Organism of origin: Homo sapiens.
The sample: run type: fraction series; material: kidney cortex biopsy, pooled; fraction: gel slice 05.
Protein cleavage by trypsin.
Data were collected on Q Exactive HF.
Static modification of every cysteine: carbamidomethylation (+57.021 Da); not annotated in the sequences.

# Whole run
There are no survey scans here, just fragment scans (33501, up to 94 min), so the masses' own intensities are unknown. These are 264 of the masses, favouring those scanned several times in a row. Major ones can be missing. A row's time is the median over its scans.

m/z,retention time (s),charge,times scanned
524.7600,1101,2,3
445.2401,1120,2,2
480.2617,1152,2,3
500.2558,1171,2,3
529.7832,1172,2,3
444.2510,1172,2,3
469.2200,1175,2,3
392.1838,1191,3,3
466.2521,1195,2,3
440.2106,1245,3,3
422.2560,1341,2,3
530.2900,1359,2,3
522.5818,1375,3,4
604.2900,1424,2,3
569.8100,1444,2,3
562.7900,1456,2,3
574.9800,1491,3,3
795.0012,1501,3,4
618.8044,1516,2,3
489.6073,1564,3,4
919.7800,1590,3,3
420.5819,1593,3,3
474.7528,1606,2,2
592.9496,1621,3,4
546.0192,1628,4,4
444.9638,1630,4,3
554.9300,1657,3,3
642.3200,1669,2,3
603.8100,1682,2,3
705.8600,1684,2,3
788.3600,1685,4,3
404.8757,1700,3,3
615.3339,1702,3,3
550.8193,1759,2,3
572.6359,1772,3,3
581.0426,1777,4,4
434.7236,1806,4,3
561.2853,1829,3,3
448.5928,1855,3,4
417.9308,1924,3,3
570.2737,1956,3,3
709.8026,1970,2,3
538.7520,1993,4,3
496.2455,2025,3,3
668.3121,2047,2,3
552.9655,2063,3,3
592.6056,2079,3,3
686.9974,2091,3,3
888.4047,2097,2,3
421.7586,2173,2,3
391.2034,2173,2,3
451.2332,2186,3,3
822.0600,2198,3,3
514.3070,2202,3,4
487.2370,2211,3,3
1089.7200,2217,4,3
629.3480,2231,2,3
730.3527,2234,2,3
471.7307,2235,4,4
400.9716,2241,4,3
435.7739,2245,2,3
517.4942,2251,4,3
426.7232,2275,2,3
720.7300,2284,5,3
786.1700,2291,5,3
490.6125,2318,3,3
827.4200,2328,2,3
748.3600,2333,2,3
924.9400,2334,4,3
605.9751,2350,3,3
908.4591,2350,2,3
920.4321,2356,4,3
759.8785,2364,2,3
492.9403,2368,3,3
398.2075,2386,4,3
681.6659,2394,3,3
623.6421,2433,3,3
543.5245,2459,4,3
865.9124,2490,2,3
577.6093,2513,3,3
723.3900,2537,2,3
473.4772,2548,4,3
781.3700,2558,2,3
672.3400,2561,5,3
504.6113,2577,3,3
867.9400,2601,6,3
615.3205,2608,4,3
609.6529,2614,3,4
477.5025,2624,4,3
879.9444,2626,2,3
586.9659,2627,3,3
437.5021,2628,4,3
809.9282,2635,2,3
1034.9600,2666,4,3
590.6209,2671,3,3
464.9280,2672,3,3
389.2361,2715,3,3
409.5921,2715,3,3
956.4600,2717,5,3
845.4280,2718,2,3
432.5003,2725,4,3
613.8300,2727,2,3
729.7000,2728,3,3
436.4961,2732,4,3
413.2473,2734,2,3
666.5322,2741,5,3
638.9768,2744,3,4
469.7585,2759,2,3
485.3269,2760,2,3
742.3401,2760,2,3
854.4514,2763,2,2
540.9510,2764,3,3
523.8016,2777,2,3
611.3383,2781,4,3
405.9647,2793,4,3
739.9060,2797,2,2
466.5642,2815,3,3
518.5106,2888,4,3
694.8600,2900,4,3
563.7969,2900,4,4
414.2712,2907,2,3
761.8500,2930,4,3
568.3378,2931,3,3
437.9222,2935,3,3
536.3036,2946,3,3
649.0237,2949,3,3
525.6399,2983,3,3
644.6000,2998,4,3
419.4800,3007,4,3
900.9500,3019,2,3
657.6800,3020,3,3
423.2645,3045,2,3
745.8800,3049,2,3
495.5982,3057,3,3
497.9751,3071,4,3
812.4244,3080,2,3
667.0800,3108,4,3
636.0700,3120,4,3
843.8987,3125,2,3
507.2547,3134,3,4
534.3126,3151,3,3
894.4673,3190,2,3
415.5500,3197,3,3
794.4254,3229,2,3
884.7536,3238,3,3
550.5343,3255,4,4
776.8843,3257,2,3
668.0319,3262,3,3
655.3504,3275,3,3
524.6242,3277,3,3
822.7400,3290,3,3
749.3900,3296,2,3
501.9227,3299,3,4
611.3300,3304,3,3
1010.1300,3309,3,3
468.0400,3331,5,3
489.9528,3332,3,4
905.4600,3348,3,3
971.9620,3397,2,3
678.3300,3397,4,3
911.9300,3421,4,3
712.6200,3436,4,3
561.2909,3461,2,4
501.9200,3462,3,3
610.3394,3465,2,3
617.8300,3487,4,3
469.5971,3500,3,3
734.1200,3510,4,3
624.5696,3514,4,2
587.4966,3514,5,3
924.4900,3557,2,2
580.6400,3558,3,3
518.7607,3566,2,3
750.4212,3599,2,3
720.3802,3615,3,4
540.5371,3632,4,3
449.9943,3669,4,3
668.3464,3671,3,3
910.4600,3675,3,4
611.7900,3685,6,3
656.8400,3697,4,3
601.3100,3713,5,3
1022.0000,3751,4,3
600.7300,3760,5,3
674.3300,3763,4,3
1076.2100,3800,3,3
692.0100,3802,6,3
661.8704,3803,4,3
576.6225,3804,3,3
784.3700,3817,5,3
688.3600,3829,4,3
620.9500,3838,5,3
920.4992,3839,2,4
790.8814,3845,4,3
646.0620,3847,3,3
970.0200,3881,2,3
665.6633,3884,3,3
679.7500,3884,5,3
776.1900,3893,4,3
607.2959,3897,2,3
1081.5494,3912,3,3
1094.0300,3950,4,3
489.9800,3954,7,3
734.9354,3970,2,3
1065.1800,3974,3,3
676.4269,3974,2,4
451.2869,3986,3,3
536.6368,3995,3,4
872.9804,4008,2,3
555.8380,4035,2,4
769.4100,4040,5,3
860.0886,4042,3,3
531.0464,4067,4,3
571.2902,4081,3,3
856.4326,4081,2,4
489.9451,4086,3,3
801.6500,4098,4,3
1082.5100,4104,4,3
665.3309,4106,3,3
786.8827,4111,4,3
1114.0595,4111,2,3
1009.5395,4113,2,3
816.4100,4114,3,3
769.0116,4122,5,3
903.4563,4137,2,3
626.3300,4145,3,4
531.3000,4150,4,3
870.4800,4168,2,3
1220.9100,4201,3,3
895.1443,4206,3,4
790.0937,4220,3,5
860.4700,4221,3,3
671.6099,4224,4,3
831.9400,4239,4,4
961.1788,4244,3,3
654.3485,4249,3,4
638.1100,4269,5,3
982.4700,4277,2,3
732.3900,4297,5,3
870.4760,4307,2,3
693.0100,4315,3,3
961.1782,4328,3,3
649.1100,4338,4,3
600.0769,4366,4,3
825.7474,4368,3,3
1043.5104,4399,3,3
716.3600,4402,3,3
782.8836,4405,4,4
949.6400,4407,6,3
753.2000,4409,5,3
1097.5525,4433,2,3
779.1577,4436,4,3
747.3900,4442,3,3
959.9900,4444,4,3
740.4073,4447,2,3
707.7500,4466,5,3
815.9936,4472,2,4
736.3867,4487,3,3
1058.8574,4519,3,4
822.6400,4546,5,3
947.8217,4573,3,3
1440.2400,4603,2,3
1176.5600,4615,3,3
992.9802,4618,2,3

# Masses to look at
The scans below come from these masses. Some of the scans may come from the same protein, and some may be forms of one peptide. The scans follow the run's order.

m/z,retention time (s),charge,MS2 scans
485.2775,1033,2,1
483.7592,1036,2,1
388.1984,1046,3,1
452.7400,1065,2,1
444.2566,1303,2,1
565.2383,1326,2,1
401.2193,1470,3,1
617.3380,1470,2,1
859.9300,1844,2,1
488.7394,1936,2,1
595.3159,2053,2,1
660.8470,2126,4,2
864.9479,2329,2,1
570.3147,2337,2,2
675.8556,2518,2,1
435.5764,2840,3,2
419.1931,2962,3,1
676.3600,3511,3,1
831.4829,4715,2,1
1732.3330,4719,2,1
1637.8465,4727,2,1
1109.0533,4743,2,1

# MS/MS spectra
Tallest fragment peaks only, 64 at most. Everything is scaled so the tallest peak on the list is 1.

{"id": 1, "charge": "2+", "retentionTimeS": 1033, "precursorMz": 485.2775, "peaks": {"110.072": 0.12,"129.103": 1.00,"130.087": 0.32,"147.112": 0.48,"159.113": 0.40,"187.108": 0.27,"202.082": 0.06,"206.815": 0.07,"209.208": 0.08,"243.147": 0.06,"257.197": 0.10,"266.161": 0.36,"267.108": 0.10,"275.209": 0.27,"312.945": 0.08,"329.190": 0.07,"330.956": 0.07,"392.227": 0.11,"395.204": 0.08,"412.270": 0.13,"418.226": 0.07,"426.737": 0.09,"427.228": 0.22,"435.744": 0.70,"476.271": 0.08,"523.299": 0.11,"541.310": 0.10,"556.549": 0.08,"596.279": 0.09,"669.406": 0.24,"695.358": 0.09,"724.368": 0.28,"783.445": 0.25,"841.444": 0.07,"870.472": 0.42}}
Ion assignments:
129.103: y1-H2O
435.744: y7^2+
147.112: y1
870.472: y7
159.113: a2
266.161: int(HK)
130.087: y1-NH3
187.108: b2
275.209: y2
783.445: y6
669.406: y5
427.228: y7-NH3^2+
412.270: y3
110.072: H immonium
392.227: y6^2+
523.299: y4-H2O
541.310: y4
267.108: int(EH)
257.197: y2-H2O
426.737: y7-H2O^2+
695.358: b6
476.271: precursor-H2O^2+
395.204: int(KEH)
243.147: int(NK)
202.082: int(SN)
Proposed peptides: {"VSNKEHKK": "99%"}

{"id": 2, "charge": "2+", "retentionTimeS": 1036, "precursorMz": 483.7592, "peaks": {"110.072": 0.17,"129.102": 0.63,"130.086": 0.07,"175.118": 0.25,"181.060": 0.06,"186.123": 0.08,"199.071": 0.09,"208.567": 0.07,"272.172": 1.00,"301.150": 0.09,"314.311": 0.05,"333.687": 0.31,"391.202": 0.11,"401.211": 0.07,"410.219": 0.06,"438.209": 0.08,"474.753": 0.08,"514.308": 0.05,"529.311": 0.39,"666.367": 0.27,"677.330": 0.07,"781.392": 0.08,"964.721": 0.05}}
Ion assignments:
272.172: y2
529.311: y4
333.687: y5^2+
666.367: y5
175.118: y1
110.072: H immonium
391.202: y6^2+
301.150: b3
186.123: b2
781.392: y6
474.753: precursor-H2O^2+
438.209: b4
401.211: y3
677.330: b6-H2O
Proposed peptides: {"GKDHKEPR": "99%"}

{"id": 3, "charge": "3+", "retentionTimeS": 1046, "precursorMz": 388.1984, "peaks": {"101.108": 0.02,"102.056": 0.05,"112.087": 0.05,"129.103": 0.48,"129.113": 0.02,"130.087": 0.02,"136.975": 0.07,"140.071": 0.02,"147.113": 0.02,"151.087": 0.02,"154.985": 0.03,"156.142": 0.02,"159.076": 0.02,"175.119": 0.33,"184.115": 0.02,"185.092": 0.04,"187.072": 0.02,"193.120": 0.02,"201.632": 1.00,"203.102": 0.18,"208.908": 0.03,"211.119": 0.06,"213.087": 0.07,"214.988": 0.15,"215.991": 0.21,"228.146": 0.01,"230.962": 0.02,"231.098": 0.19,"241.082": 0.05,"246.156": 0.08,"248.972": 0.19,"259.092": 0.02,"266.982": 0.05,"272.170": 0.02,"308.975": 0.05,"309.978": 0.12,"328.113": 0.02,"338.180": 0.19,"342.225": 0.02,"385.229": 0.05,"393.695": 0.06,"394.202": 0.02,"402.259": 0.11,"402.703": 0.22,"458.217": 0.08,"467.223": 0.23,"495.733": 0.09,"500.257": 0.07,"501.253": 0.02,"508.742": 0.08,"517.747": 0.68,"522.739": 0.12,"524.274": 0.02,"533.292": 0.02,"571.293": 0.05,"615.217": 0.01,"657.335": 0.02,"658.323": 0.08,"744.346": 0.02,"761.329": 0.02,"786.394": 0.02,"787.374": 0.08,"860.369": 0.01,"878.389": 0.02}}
Ion assignments:
201.632: y3^2+
517.747: y9^2+
175.119: y1
467.223: y8^2+
402.703: y7^2+
338.180: y6^2+
231.098: int(TE)
203.102: int(TE-CO)
402.259: y3
458.217: y8-H2O^2+
508.742: y9-H2O^2+
658.323: y6-NH3
787.374: y7-NH3
213.087: int(TE-H2O)
500.257: y4-NH3
393.695: y7-H2O^2+
385.229: y3-NH3
102.056: E immonium
112.087: R-NH3 immonium
571.293: y5-NH3
241.082: int(EE-H2O)
159.076: int(SA)
259.092: int(EE)
187.072: int(AD)
129.113: R immonium
193.120: y3-NH3^2+
101.108: a1
761.329: b7
228.146: int(AR)
Proposed peptides: {"KTEESADARR": "99%"}

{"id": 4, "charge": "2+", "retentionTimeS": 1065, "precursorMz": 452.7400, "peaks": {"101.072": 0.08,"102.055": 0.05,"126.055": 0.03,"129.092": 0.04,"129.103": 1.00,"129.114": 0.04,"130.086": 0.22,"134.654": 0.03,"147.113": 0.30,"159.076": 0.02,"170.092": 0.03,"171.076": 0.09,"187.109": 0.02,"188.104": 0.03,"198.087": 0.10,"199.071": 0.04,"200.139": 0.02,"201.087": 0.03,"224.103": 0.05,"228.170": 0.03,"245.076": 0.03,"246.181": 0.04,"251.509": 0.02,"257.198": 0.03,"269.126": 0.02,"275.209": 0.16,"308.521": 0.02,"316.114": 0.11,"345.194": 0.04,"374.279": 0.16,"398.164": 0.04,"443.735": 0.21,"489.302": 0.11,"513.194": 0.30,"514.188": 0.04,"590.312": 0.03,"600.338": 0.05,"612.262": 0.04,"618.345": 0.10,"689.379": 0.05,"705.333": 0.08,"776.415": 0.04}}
Ion assignments:
129.103: y1-H2O
513.194: b5-H2O
147.113: y1
130.086: y1-NH3
443.735: precursor-H2O^2+
275.209: y2
374.279: y3
489.302: y4
316.114: int(AED)
198.087: b2-H2O
618.345: y5
101.072: a1
689.379: y6
600.338: y5-H2O
102.055: E immonium
776.415: y7
345.194: y6^2+
199.071: b2-NH3
612.262: b6-H2O
398.164: b4-H2O
228.170: int(VK)
257.198: y2-H2O
201.087: int(AE)
188.104: a2
245.076: int(ED)
269.126: b3-H2O
159.076: int(SA)
Proposed peptides: {"QSAEDVKK": "99%"}

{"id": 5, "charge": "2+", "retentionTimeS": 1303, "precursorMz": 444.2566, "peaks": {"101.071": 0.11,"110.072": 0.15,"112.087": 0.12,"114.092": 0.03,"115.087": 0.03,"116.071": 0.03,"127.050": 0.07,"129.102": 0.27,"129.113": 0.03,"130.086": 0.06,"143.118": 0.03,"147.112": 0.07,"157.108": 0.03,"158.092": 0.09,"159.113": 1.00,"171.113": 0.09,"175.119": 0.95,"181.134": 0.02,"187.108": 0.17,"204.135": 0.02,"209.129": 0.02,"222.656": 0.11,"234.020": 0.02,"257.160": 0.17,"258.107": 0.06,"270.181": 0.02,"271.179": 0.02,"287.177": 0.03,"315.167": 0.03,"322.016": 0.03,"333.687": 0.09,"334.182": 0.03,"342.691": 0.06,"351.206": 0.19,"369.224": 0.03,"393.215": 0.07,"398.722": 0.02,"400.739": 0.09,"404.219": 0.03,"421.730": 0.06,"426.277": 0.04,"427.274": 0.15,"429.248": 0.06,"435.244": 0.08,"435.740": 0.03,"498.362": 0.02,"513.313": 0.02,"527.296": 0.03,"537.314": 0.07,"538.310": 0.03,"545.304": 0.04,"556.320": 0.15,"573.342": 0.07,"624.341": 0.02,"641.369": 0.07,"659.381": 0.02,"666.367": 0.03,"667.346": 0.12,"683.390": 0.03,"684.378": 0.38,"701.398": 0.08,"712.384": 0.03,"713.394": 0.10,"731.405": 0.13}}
Ion assignments:
159.113: a2
175.119: y1
684.378: y5-NH3
351.206: y5^2+
187.108: b2
427.274: y3-NH3
556.320: y4-NH3
112.087: R-NH3 immonium
101.071: Q immonium
713.394: b6
400.739: y6^2+
158.092: y1-NH3
701.398: y5
573.342: y4
258.107: int(QE)
342.691: y5-NH3^2+
435.740: precursor-NH3^2+
315.167: b3
129.113: R immonium
157.108: y1-H2O
287.177: y4^2+
527.296: int(QELR)
683.390: y5-H2O
Proposed peptides: {"SVQELRR": "70%", "anything else": "30%"}

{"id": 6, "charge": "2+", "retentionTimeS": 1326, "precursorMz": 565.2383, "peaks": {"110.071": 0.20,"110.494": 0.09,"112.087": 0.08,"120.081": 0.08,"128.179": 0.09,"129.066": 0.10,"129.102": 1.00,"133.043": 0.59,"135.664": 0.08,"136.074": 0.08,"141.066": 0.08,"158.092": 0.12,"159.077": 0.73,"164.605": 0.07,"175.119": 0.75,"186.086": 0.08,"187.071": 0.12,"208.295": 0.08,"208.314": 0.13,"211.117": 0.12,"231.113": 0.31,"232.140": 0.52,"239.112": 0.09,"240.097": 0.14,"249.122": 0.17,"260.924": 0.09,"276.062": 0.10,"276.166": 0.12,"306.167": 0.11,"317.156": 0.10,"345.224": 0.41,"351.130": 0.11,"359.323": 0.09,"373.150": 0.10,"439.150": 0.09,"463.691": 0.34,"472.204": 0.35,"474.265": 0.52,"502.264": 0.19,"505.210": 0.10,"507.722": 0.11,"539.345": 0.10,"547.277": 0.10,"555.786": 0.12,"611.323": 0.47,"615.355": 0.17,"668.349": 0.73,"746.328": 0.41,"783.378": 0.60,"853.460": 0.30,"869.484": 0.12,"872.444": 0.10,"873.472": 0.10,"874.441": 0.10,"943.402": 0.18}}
Ion assignments:
175.119: y1
159.077: a2
668.349: y6
783.378: y7
133.043: C(cam) immonium
232.140: y2
474.265: y4
611.323: y5
345.224: y3
472.204: y8^2+
463.691: y8-NH3^2+
110.071: H immonium
943.402: y8
187.071: b2
158.092: y1-NH3
507.722: y9^2+
306.167: y5^2+
112.087: R-NH3 immonium
Proposed peptides: {"DACDGHEIGR": "99%"}

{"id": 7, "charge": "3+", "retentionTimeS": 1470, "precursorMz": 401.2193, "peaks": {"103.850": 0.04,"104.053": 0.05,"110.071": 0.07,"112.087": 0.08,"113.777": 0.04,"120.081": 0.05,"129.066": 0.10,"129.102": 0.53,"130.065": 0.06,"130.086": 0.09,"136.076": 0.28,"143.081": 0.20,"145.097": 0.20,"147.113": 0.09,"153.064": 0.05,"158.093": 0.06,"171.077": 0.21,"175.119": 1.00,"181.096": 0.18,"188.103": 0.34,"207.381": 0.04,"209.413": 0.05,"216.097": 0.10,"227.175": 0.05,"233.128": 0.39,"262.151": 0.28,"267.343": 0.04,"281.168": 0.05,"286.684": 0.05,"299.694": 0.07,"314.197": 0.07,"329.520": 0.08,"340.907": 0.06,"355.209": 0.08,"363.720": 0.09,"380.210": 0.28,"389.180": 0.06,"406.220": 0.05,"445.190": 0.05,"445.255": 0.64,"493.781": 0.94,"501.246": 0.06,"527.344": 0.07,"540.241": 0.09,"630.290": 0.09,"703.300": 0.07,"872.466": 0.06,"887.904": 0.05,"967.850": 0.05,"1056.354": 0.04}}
Ion assignments:
175.119: y1
493.781: y8^2+
445.255: y7^2+
188.103: a2
136.076: Y immonium
216.097: b2
363.720: y6^2+
329.520: y8^3+
112.087: R-NH3 immonium
355.209: y6-NH3^2+
299.694: y5^2+
527.344: y4
314.197: y2-NH3
158.093: y1-NH3
389.180: int(PYQ)
872.466: y7-NH3
Proposed peptides: {"NTPYQAPVRR": "99%"}

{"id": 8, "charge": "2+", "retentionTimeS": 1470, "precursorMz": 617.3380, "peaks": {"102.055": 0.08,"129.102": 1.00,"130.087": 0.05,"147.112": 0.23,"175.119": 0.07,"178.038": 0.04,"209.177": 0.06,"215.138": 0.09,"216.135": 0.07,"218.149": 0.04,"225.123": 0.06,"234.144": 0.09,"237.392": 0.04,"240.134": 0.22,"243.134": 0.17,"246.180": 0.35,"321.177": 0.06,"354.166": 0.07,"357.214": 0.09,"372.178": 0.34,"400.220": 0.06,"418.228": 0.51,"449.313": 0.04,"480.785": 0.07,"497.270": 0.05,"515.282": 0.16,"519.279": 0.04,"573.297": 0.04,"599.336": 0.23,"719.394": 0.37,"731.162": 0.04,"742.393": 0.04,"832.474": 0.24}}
Ion assignments:
129.102: y1-H2O
418.228: y4
719.394: y7
832.474: y8
147.112: y1
515.282: b5
234.144: y2
102.055: E immonium
216.135: y2-H2O
480.785: y9^2+
321.177: y3
400.220: y4-H2O
497.270: b5-H2O
130.087: y1-NH3
519.279: y5
Proposed peptides: {"SGEKITVTPSSK": "99%"}

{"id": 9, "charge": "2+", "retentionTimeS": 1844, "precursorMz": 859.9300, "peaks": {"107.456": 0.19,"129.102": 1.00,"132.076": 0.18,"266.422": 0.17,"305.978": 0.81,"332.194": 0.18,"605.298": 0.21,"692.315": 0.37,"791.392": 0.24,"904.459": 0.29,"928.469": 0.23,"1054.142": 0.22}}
Ion assignments:
129.102: y1-H2O
692.315: y8
904.459: y10
791.392: y9
928.469: b8
605.298: y7
332.194: y4
Proposed peptides: {"DEKNQSIIVSGESGAGK": "90%"}

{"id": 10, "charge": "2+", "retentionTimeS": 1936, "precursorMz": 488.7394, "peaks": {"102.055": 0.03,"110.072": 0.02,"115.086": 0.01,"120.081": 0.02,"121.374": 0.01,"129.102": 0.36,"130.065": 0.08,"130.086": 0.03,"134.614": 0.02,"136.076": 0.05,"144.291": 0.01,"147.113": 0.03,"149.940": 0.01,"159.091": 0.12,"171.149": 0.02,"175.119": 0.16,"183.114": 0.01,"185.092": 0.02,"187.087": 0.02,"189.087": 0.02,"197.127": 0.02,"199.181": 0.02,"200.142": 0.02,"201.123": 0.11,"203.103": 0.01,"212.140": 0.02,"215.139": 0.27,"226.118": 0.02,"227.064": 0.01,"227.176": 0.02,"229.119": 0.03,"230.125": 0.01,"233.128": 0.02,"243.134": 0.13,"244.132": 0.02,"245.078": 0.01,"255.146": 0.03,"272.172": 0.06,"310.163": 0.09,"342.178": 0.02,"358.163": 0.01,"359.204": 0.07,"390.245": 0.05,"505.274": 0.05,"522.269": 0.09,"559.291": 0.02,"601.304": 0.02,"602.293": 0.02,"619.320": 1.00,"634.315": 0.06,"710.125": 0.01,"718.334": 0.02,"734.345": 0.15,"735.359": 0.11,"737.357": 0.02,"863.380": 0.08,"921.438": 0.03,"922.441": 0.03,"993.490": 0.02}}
Ion assignments:
619.320: y5
215.139: a2
175.119: y1
734.345: y6
243.134: b2
310.163: y5^2+
522.269: y4
863.380: y7
359.204: y3
272.172: y2
136.076: Y immonium
102.055: E immonium
255.146: y2-NH3
602.293: y5-NH3
342.178: y3-NH3
601.304: y5-H2O
185.092: int(SP)
227.064: int(ED-H2O)
358.163: b3
245.078: int(ED)
Proposed peptides: {"IEDPYSPR": "99%"}
Likely co-fragmented peptide: IKDIAWTEDSKR, charge 3, m/z 487.93; its peaks: y3 390.245, y4 505.274, y5 634.315, y6 735.359, y7 921.438

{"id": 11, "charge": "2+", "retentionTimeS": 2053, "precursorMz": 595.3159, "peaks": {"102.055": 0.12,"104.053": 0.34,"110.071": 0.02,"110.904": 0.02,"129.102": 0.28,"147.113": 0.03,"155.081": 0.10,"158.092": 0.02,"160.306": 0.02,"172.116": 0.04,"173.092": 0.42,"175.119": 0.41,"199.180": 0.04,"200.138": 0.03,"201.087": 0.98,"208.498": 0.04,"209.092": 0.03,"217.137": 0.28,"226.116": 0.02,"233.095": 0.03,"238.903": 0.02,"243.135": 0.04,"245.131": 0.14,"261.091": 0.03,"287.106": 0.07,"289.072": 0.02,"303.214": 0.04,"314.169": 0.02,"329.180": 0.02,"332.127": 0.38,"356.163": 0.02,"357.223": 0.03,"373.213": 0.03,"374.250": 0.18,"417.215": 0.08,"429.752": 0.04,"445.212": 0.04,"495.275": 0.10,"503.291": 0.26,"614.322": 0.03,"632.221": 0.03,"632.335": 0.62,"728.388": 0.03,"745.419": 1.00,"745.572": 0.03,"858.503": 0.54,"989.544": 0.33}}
Ion assignments:
745.419: y6
201.087: b2
632.335: y5
858.503: y7
173.092: a2
175.119: y1
332.127: b3
104.053: M immonium
989.544: y8
217.137: int(ML-CO)
503.291: y4
374.250: y3
245.131: int(ML)
102.055: E immonium
495.275: y8^2+
417.215: a4
243.135: int(LE)
429.752: y7^2+
445.212: b4
303.214: y2
200.138: int(AK)
373.213: y6^2+
357.223: y3-NH3
261.091: int(EM)
728.388: y6-NH3
614.322: y5-H2O
233.095: int(EM-CO)
158.092: y1-NH3
329.180: int(EAK)
Proposed peptides: {"AEMLLEEAKR": "99%"}

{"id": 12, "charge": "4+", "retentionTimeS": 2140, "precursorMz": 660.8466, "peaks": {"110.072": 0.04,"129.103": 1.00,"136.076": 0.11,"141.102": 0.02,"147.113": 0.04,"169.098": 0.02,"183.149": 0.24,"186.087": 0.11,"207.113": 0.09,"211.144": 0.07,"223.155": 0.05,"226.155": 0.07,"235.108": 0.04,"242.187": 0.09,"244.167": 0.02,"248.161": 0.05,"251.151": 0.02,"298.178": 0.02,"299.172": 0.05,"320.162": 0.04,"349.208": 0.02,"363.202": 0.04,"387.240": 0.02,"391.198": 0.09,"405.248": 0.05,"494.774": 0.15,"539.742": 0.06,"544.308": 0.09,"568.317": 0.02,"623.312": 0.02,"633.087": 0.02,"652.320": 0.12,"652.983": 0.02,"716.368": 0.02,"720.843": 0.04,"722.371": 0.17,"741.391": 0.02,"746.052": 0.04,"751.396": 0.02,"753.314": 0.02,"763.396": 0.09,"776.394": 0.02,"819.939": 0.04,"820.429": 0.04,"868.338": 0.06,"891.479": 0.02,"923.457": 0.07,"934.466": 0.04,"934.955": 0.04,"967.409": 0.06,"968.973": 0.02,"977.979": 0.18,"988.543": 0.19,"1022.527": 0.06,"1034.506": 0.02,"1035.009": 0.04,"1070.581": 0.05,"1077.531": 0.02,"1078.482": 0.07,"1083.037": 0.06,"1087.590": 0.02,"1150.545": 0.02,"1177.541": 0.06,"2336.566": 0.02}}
Ion assignments:
129.103: y1-H2O
988.543: y9
977.979: y19^2+
722.371: y21^3+
494.774: y9^2+
652.320: y19^3+
136.076: Y immonium
242.187: b2
544.308: y10^2+
763.396: y7
1083.037: y21^2+
405.248: b3
1070.581: y10-NH3
248.161: y2
147.113: y1
819.939: y15^2+
1035.009: y20^2+ M+1
363.202: y10^3+
110.072: H immonium
746.052: y22^3+
934.466: y18^2+
298.178: int(PIS)
891.479: y8
968.973: y19-H2O^2+
387.240: b3-H2O
1087.590: y10
623.312: y18^3+
751.396: y14^2+
1034.506: y20^2+
349.208: y3
Proposed peptides: {"IKYAPISGGDHAEVDVPKSQQATTK": "99%"}

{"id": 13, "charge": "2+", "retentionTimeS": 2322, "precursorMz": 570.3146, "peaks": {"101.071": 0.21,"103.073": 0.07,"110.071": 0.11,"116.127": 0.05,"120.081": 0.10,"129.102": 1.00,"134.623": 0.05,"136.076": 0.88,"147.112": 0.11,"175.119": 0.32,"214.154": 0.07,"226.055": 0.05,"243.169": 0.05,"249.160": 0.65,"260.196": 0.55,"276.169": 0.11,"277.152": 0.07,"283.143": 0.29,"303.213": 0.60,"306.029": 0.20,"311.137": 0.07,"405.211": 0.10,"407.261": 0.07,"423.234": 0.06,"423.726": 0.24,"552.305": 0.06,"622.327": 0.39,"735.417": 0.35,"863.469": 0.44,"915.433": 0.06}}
Ion assignments:
136.076: Y immonium
249.160: a2
303.213: y2
863.469: y7
622.327: y5
735.417: y6
175.119: y1
423.726: y7-NH3^2+
101.071: Q immonium
120.081: F immonium
405.211: b3
277.152: b2
423.234: y7-H2O^2+
Proposed peptides: {"YIQIGFDKR": "99%"}

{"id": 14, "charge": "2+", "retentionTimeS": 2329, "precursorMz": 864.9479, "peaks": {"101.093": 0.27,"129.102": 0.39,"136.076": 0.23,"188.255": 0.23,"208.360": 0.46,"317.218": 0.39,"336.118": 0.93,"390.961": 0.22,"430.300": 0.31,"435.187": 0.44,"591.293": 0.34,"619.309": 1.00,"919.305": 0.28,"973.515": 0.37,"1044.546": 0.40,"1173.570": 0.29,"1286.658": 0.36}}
Ion assignments:
1044.546: y10
973.515: y9
1286.658: y12
1173.570: y11
Proposed peptides: {"KAQDLEAAQALAQSER": "90%"}

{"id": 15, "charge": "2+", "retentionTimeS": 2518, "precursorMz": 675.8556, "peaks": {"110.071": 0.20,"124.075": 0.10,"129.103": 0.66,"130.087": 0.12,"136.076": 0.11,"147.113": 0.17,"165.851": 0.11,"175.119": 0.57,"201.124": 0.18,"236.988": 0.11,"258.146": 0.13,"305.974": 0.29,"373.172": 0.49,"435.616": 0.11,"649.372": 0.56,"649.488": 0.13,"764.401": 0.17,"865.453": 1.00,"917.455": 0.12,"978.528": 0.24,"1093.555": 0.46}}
Ion assignments:
865.453: y7
175.119: y1
649.372: y5
373.172: b4
1093.555: y9
978.528: y8
764.401: y6
258.146: b3
Proposed peptides: {"SGIDITDFQAKR": "99%"}

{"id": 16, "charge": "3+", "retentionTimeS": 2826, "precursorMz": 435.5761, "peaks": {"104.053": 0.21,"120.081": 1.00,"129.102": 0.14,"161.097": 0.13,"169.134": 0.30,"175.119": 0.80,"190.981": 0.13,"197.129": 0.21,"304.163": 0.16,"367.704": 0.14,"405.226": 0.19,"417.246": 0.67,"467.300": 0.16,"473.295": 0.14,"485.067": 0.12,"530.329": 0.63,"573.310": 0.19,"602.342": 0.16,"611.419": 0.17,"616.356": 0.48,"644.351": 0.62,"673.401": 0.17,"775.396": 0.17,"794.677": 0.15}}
Ion assignments:
120.081: F immonium
175.119: y1
417.246: y3
530.329: y4
644.351: b6
616.356: a6
104.053: M immonium
405.226: b3
573.310: b5
775.396: b7
304.163: y2
602.342: y10^2+
Proposed peptides: {"TFRPAAMLIER": "99%"}

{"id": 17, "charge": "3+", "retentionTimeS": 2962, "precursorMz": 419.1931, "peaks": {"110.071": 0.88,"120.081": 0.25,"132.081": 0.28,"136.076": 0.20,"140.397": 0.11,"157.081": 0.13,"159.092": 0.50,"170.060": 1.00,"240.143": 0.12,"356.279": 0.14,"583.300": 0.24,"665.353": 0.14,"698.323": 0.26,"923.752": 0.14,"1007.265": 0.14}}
Ion assignments:
110.071: H immonium
159.092: W immonium
698.323: y5
120.081: F immonium
583.300: y4
136.076: Y immonium
Proposed peptides: {"WAYHDFFNR": "90%"}

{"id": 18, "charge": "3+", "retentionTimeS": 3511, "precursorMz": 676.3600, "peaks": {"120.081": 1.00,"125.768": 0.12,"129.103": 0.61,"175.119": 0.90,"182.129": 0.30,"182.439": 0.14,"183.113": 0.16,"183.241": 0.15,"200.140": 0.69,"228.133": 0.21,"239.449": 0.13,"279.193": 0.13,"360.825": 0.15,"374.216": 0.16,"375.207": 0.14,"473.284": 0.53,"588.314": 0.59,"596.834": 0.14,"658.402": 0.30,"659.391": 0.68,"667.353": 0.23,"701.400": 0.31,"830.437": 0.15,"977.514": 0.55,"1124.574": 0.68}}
Ion assignments: -
Proposed peptides: unknown

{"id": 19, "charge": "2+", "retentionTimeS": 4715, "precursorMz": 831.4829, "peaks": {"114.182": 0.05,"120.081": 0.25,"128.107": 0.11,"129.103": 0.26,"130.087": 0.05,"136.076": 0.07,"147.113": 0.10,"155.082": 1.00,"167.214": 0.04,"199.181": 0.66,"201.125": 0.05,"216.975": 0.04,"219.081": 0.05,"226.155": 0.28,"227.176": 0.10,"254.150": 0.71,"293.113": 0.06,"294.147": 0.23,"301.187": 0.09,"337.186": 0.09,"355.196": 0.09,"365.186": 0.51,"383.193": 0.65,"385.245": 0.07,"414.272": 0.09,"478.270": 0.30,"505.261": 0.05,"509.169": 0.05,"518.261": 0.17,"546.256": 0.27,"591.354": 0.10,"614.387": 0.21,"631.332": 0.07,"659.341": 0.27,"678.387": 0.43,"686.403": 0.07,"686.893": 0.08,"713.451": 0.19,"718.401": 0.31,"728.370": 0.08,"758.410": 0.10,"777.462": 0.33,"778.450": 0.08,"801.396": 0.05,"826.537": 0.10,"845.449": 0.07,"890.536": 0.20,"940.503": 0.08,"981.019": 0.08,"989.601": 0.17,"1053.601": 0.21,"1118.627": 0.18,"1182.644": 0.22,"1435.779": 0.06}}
Ion assignments:
254.150: int(PGV)
199.181: a2
383.193: int(PGVE)
365.186: y3
678.387: y6
777.462: y7
718.401: y13^2+
478.270: y4
546.256: int(PGVEY)
659.341: int(PGVEYL)
129.103: y1-H2O
294.147: y2
1182.644: y10
614.387: y6-CH4SO
1053.601: y9
890.536: y8
989.601: y9-CH4SO
591.354: y5
227.176: b2
147.113: y1
826.537: y8-CH4SO
414.272: y4-CH4SO
301.187: y3-CH4SO
686.403: y13-CH4SO^2+
136.076: Y immonium
385.245: int(SIIA)
1435.779: y13
130.087: y1-NH3
Proposed peptides: {"LIPGVEYLVSIIAM(+15.99)K": "99%"}

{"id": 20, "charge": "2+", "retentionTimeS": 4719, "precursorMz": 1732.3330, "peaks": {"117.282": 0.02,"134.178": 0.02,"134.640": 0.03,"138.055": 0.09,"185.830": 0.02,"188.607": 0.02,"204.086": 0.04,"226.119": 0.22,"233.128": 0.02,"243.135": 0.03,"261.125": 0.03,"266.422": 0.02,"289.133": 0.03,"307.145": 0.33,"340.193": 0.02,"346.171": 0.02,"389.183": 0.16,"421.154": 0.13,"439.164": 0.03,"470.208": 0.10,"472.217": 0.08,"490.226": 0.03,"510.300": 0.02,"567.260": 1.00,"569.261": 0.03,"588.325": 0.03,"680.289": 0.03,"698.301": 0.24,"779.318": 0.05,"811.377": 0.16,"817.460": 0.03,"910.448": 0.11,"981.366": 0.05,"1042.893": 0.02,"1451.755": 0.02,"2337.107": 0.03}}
Ion assignments:
567.260: y4
307.145: y2
698.301: y5
226.119: int(PQ)
811.377: y6
389.183: int(PQY)
421.154: int(PYC)
910.448: y7
470.208: y3
2337.107: b21-NH3
261.125: int(PY)
243.135: b2
289.133: y2-H2O
1451.755: y12
233.128: int(PY-CO)
Proposed peptides: {"LELPQYTSSDSDVESPYTLIDSLVLMPYCK": "90%"}

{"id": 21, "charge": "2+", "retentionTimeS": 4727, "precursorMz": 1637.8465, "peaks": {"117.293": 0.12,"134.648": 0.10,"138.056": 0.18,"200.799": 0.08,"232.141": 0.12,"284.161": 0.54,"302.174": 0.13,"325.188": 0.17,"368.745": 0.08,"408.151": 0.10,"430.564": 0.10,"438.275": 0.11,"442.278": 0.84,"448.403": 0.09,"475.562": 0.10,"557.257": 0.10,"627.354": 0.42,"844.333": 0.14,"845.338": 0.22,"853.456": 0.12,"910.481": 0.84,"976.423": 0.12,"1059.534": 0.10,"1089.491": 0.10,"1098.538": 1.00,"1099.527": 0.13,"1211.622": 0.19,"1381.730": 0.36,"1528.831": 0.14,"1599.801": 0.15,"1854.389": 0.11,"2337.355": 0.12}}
Ion assignments:
1098.538: y11
910.481: y9
442.278: y4
284.161: b3-H2O
627.354: y6
1381.730: y14
1211.622: y12
325.188: int(PIN)
302.174: b3
232.141: y2
853.456: y8
438.275: int(PINL)
Proposed peptides: {"STLITDGSTPINLFNTAFGLLGMGPEGQPLGR": "90%"}

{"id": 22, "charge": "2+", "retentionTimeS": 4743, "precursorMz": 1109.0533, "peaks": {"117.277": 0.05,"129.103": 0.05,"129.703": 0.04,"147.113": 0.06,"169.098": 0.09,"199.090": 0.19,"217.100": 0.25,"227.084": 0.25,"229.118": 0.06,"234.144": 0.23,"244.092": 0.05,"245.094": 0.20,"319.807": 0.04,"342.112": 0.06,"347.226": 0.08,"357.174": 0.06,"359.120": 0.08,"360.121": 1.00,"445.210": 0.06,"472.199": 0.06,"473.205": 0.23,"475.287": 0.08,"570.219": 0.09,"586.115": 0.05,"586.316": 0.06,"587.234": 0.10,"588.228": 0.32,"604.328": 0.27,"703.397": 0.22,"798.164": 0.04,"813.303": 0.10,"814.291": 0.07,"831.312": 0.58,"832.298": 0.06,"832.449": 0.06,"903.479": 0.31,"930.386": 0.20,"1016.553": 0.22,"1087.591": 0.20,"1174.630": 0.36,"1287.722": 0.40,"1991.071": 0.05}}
Ion assignments:
360.121: b3
831.312: b7
1287.722: y12
1174.630: y11
588.228: b5
903.479: y8
604.328: y5
227.084: b2-H2O
217.100: a2
234.144: y2
473.205: b4
703.397: y6
1016.553: y9
1087.591: y10
245.094: b2
930.386: b8
813.303: b7-H2O
570.219: b5-H2O
359.120: int(DQD)
475.287: y4
347.226: y3
814.291: b7-NH3
586.316: y5-H2O
357.174: int(LDQ)
445.210: a4
229.118: int(DL)
832.449: y7
147.113: y1
342.112: b3-H2O
472.199: int(DLDQ)
244.092: int(DQ)
129.103: y1-H2O
Proposed peptides: {"(+26.02)-AM(+15.99)DLDQDVLSALAEVEQLSK": "90%"}

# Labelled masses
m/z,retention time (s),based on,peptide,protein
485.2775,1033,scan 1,VSNKEHKK,MYO5B
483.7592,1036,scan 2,GKDHKEPR,AEBP1
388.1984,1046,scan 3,KTEESADARR,LAMB1
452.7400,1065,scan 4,QSAEDVKK,LAMB1
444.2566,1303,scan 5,SVQELRR (uncertain),"NOMO2 (or a close relative), if the peptide is right"
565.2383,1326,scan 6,DACDGHEIGR,NUP205
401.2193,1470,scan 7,NTPYQAPVRR,NUP153
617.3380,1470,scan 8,SGEKITVTPSSK,NOMO2 (or a close relative)
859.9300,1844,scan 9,DEKNQSIIVSGESGAGK,MYO5B
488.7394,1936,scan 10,IEDPYSPR,LAMB1
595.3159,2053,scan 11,AEMLLEEAKR,LAMB1
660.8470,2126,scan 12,IKYAPISGGDHAEVDVPKSQQATTK,TNC
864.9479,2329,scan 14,KAQDLEAAQALAQSER,MYO5B
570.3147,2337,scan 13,YIQIGFDKR,MYO5B
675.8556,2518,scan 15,SGIDITDFQAKR,NUP153
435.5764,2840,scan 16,TFRPAAMLIER,LAMB1
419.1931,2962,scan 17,WAYHDFFNR,MYO5B
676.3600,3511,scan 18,unknown,-
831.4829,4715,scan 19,LIPGVEYLVSIIAM(+15.99)K,TNC
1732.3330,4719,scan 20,LELPQYTSSDSDVESPYTLIDSLVLMPYCK,LAMB1
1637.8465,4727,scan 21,STLITDGSTPINLFNTAFGLLGMGPEGQPLGR,MVP
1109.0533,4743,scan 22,(+26.02)-AM(+15.99)DLDQDVLSALAEVEQLSK,LAMB1

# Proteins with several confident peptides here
- Scans 1, 9, 13, 14 and 17: 5 peptides of Unconventional myosin-Vb (MYO5B, Q9ULV0). These scans cover residues 153-169, 223-231, 623-630, 698-706 and 1433-1448 of its 1848 residues.
- Scans 3, 4, 10, 11, 16, 20 and 22: 7 peptides of Laminin subunit beta-1 (LAMB1, P07942). These scans cover residues 142-152, 216-223, 682-711, 1444-1463, 1571-1580, 1681-1688 and 1708-1717 of its 1786 residues.
- Scans 7 and 15: 2 peptides of Nuclear pore complex protein Nup153 (NUP153, P49790). These scans cover residues 280-289 and 343-354 of its 1475 residues.
- Scans 12 and 19: 2 peptides of Tenascin (TNC, P24821). These scans cover residues 925-949 and 1769-1783 of its 2201 residues.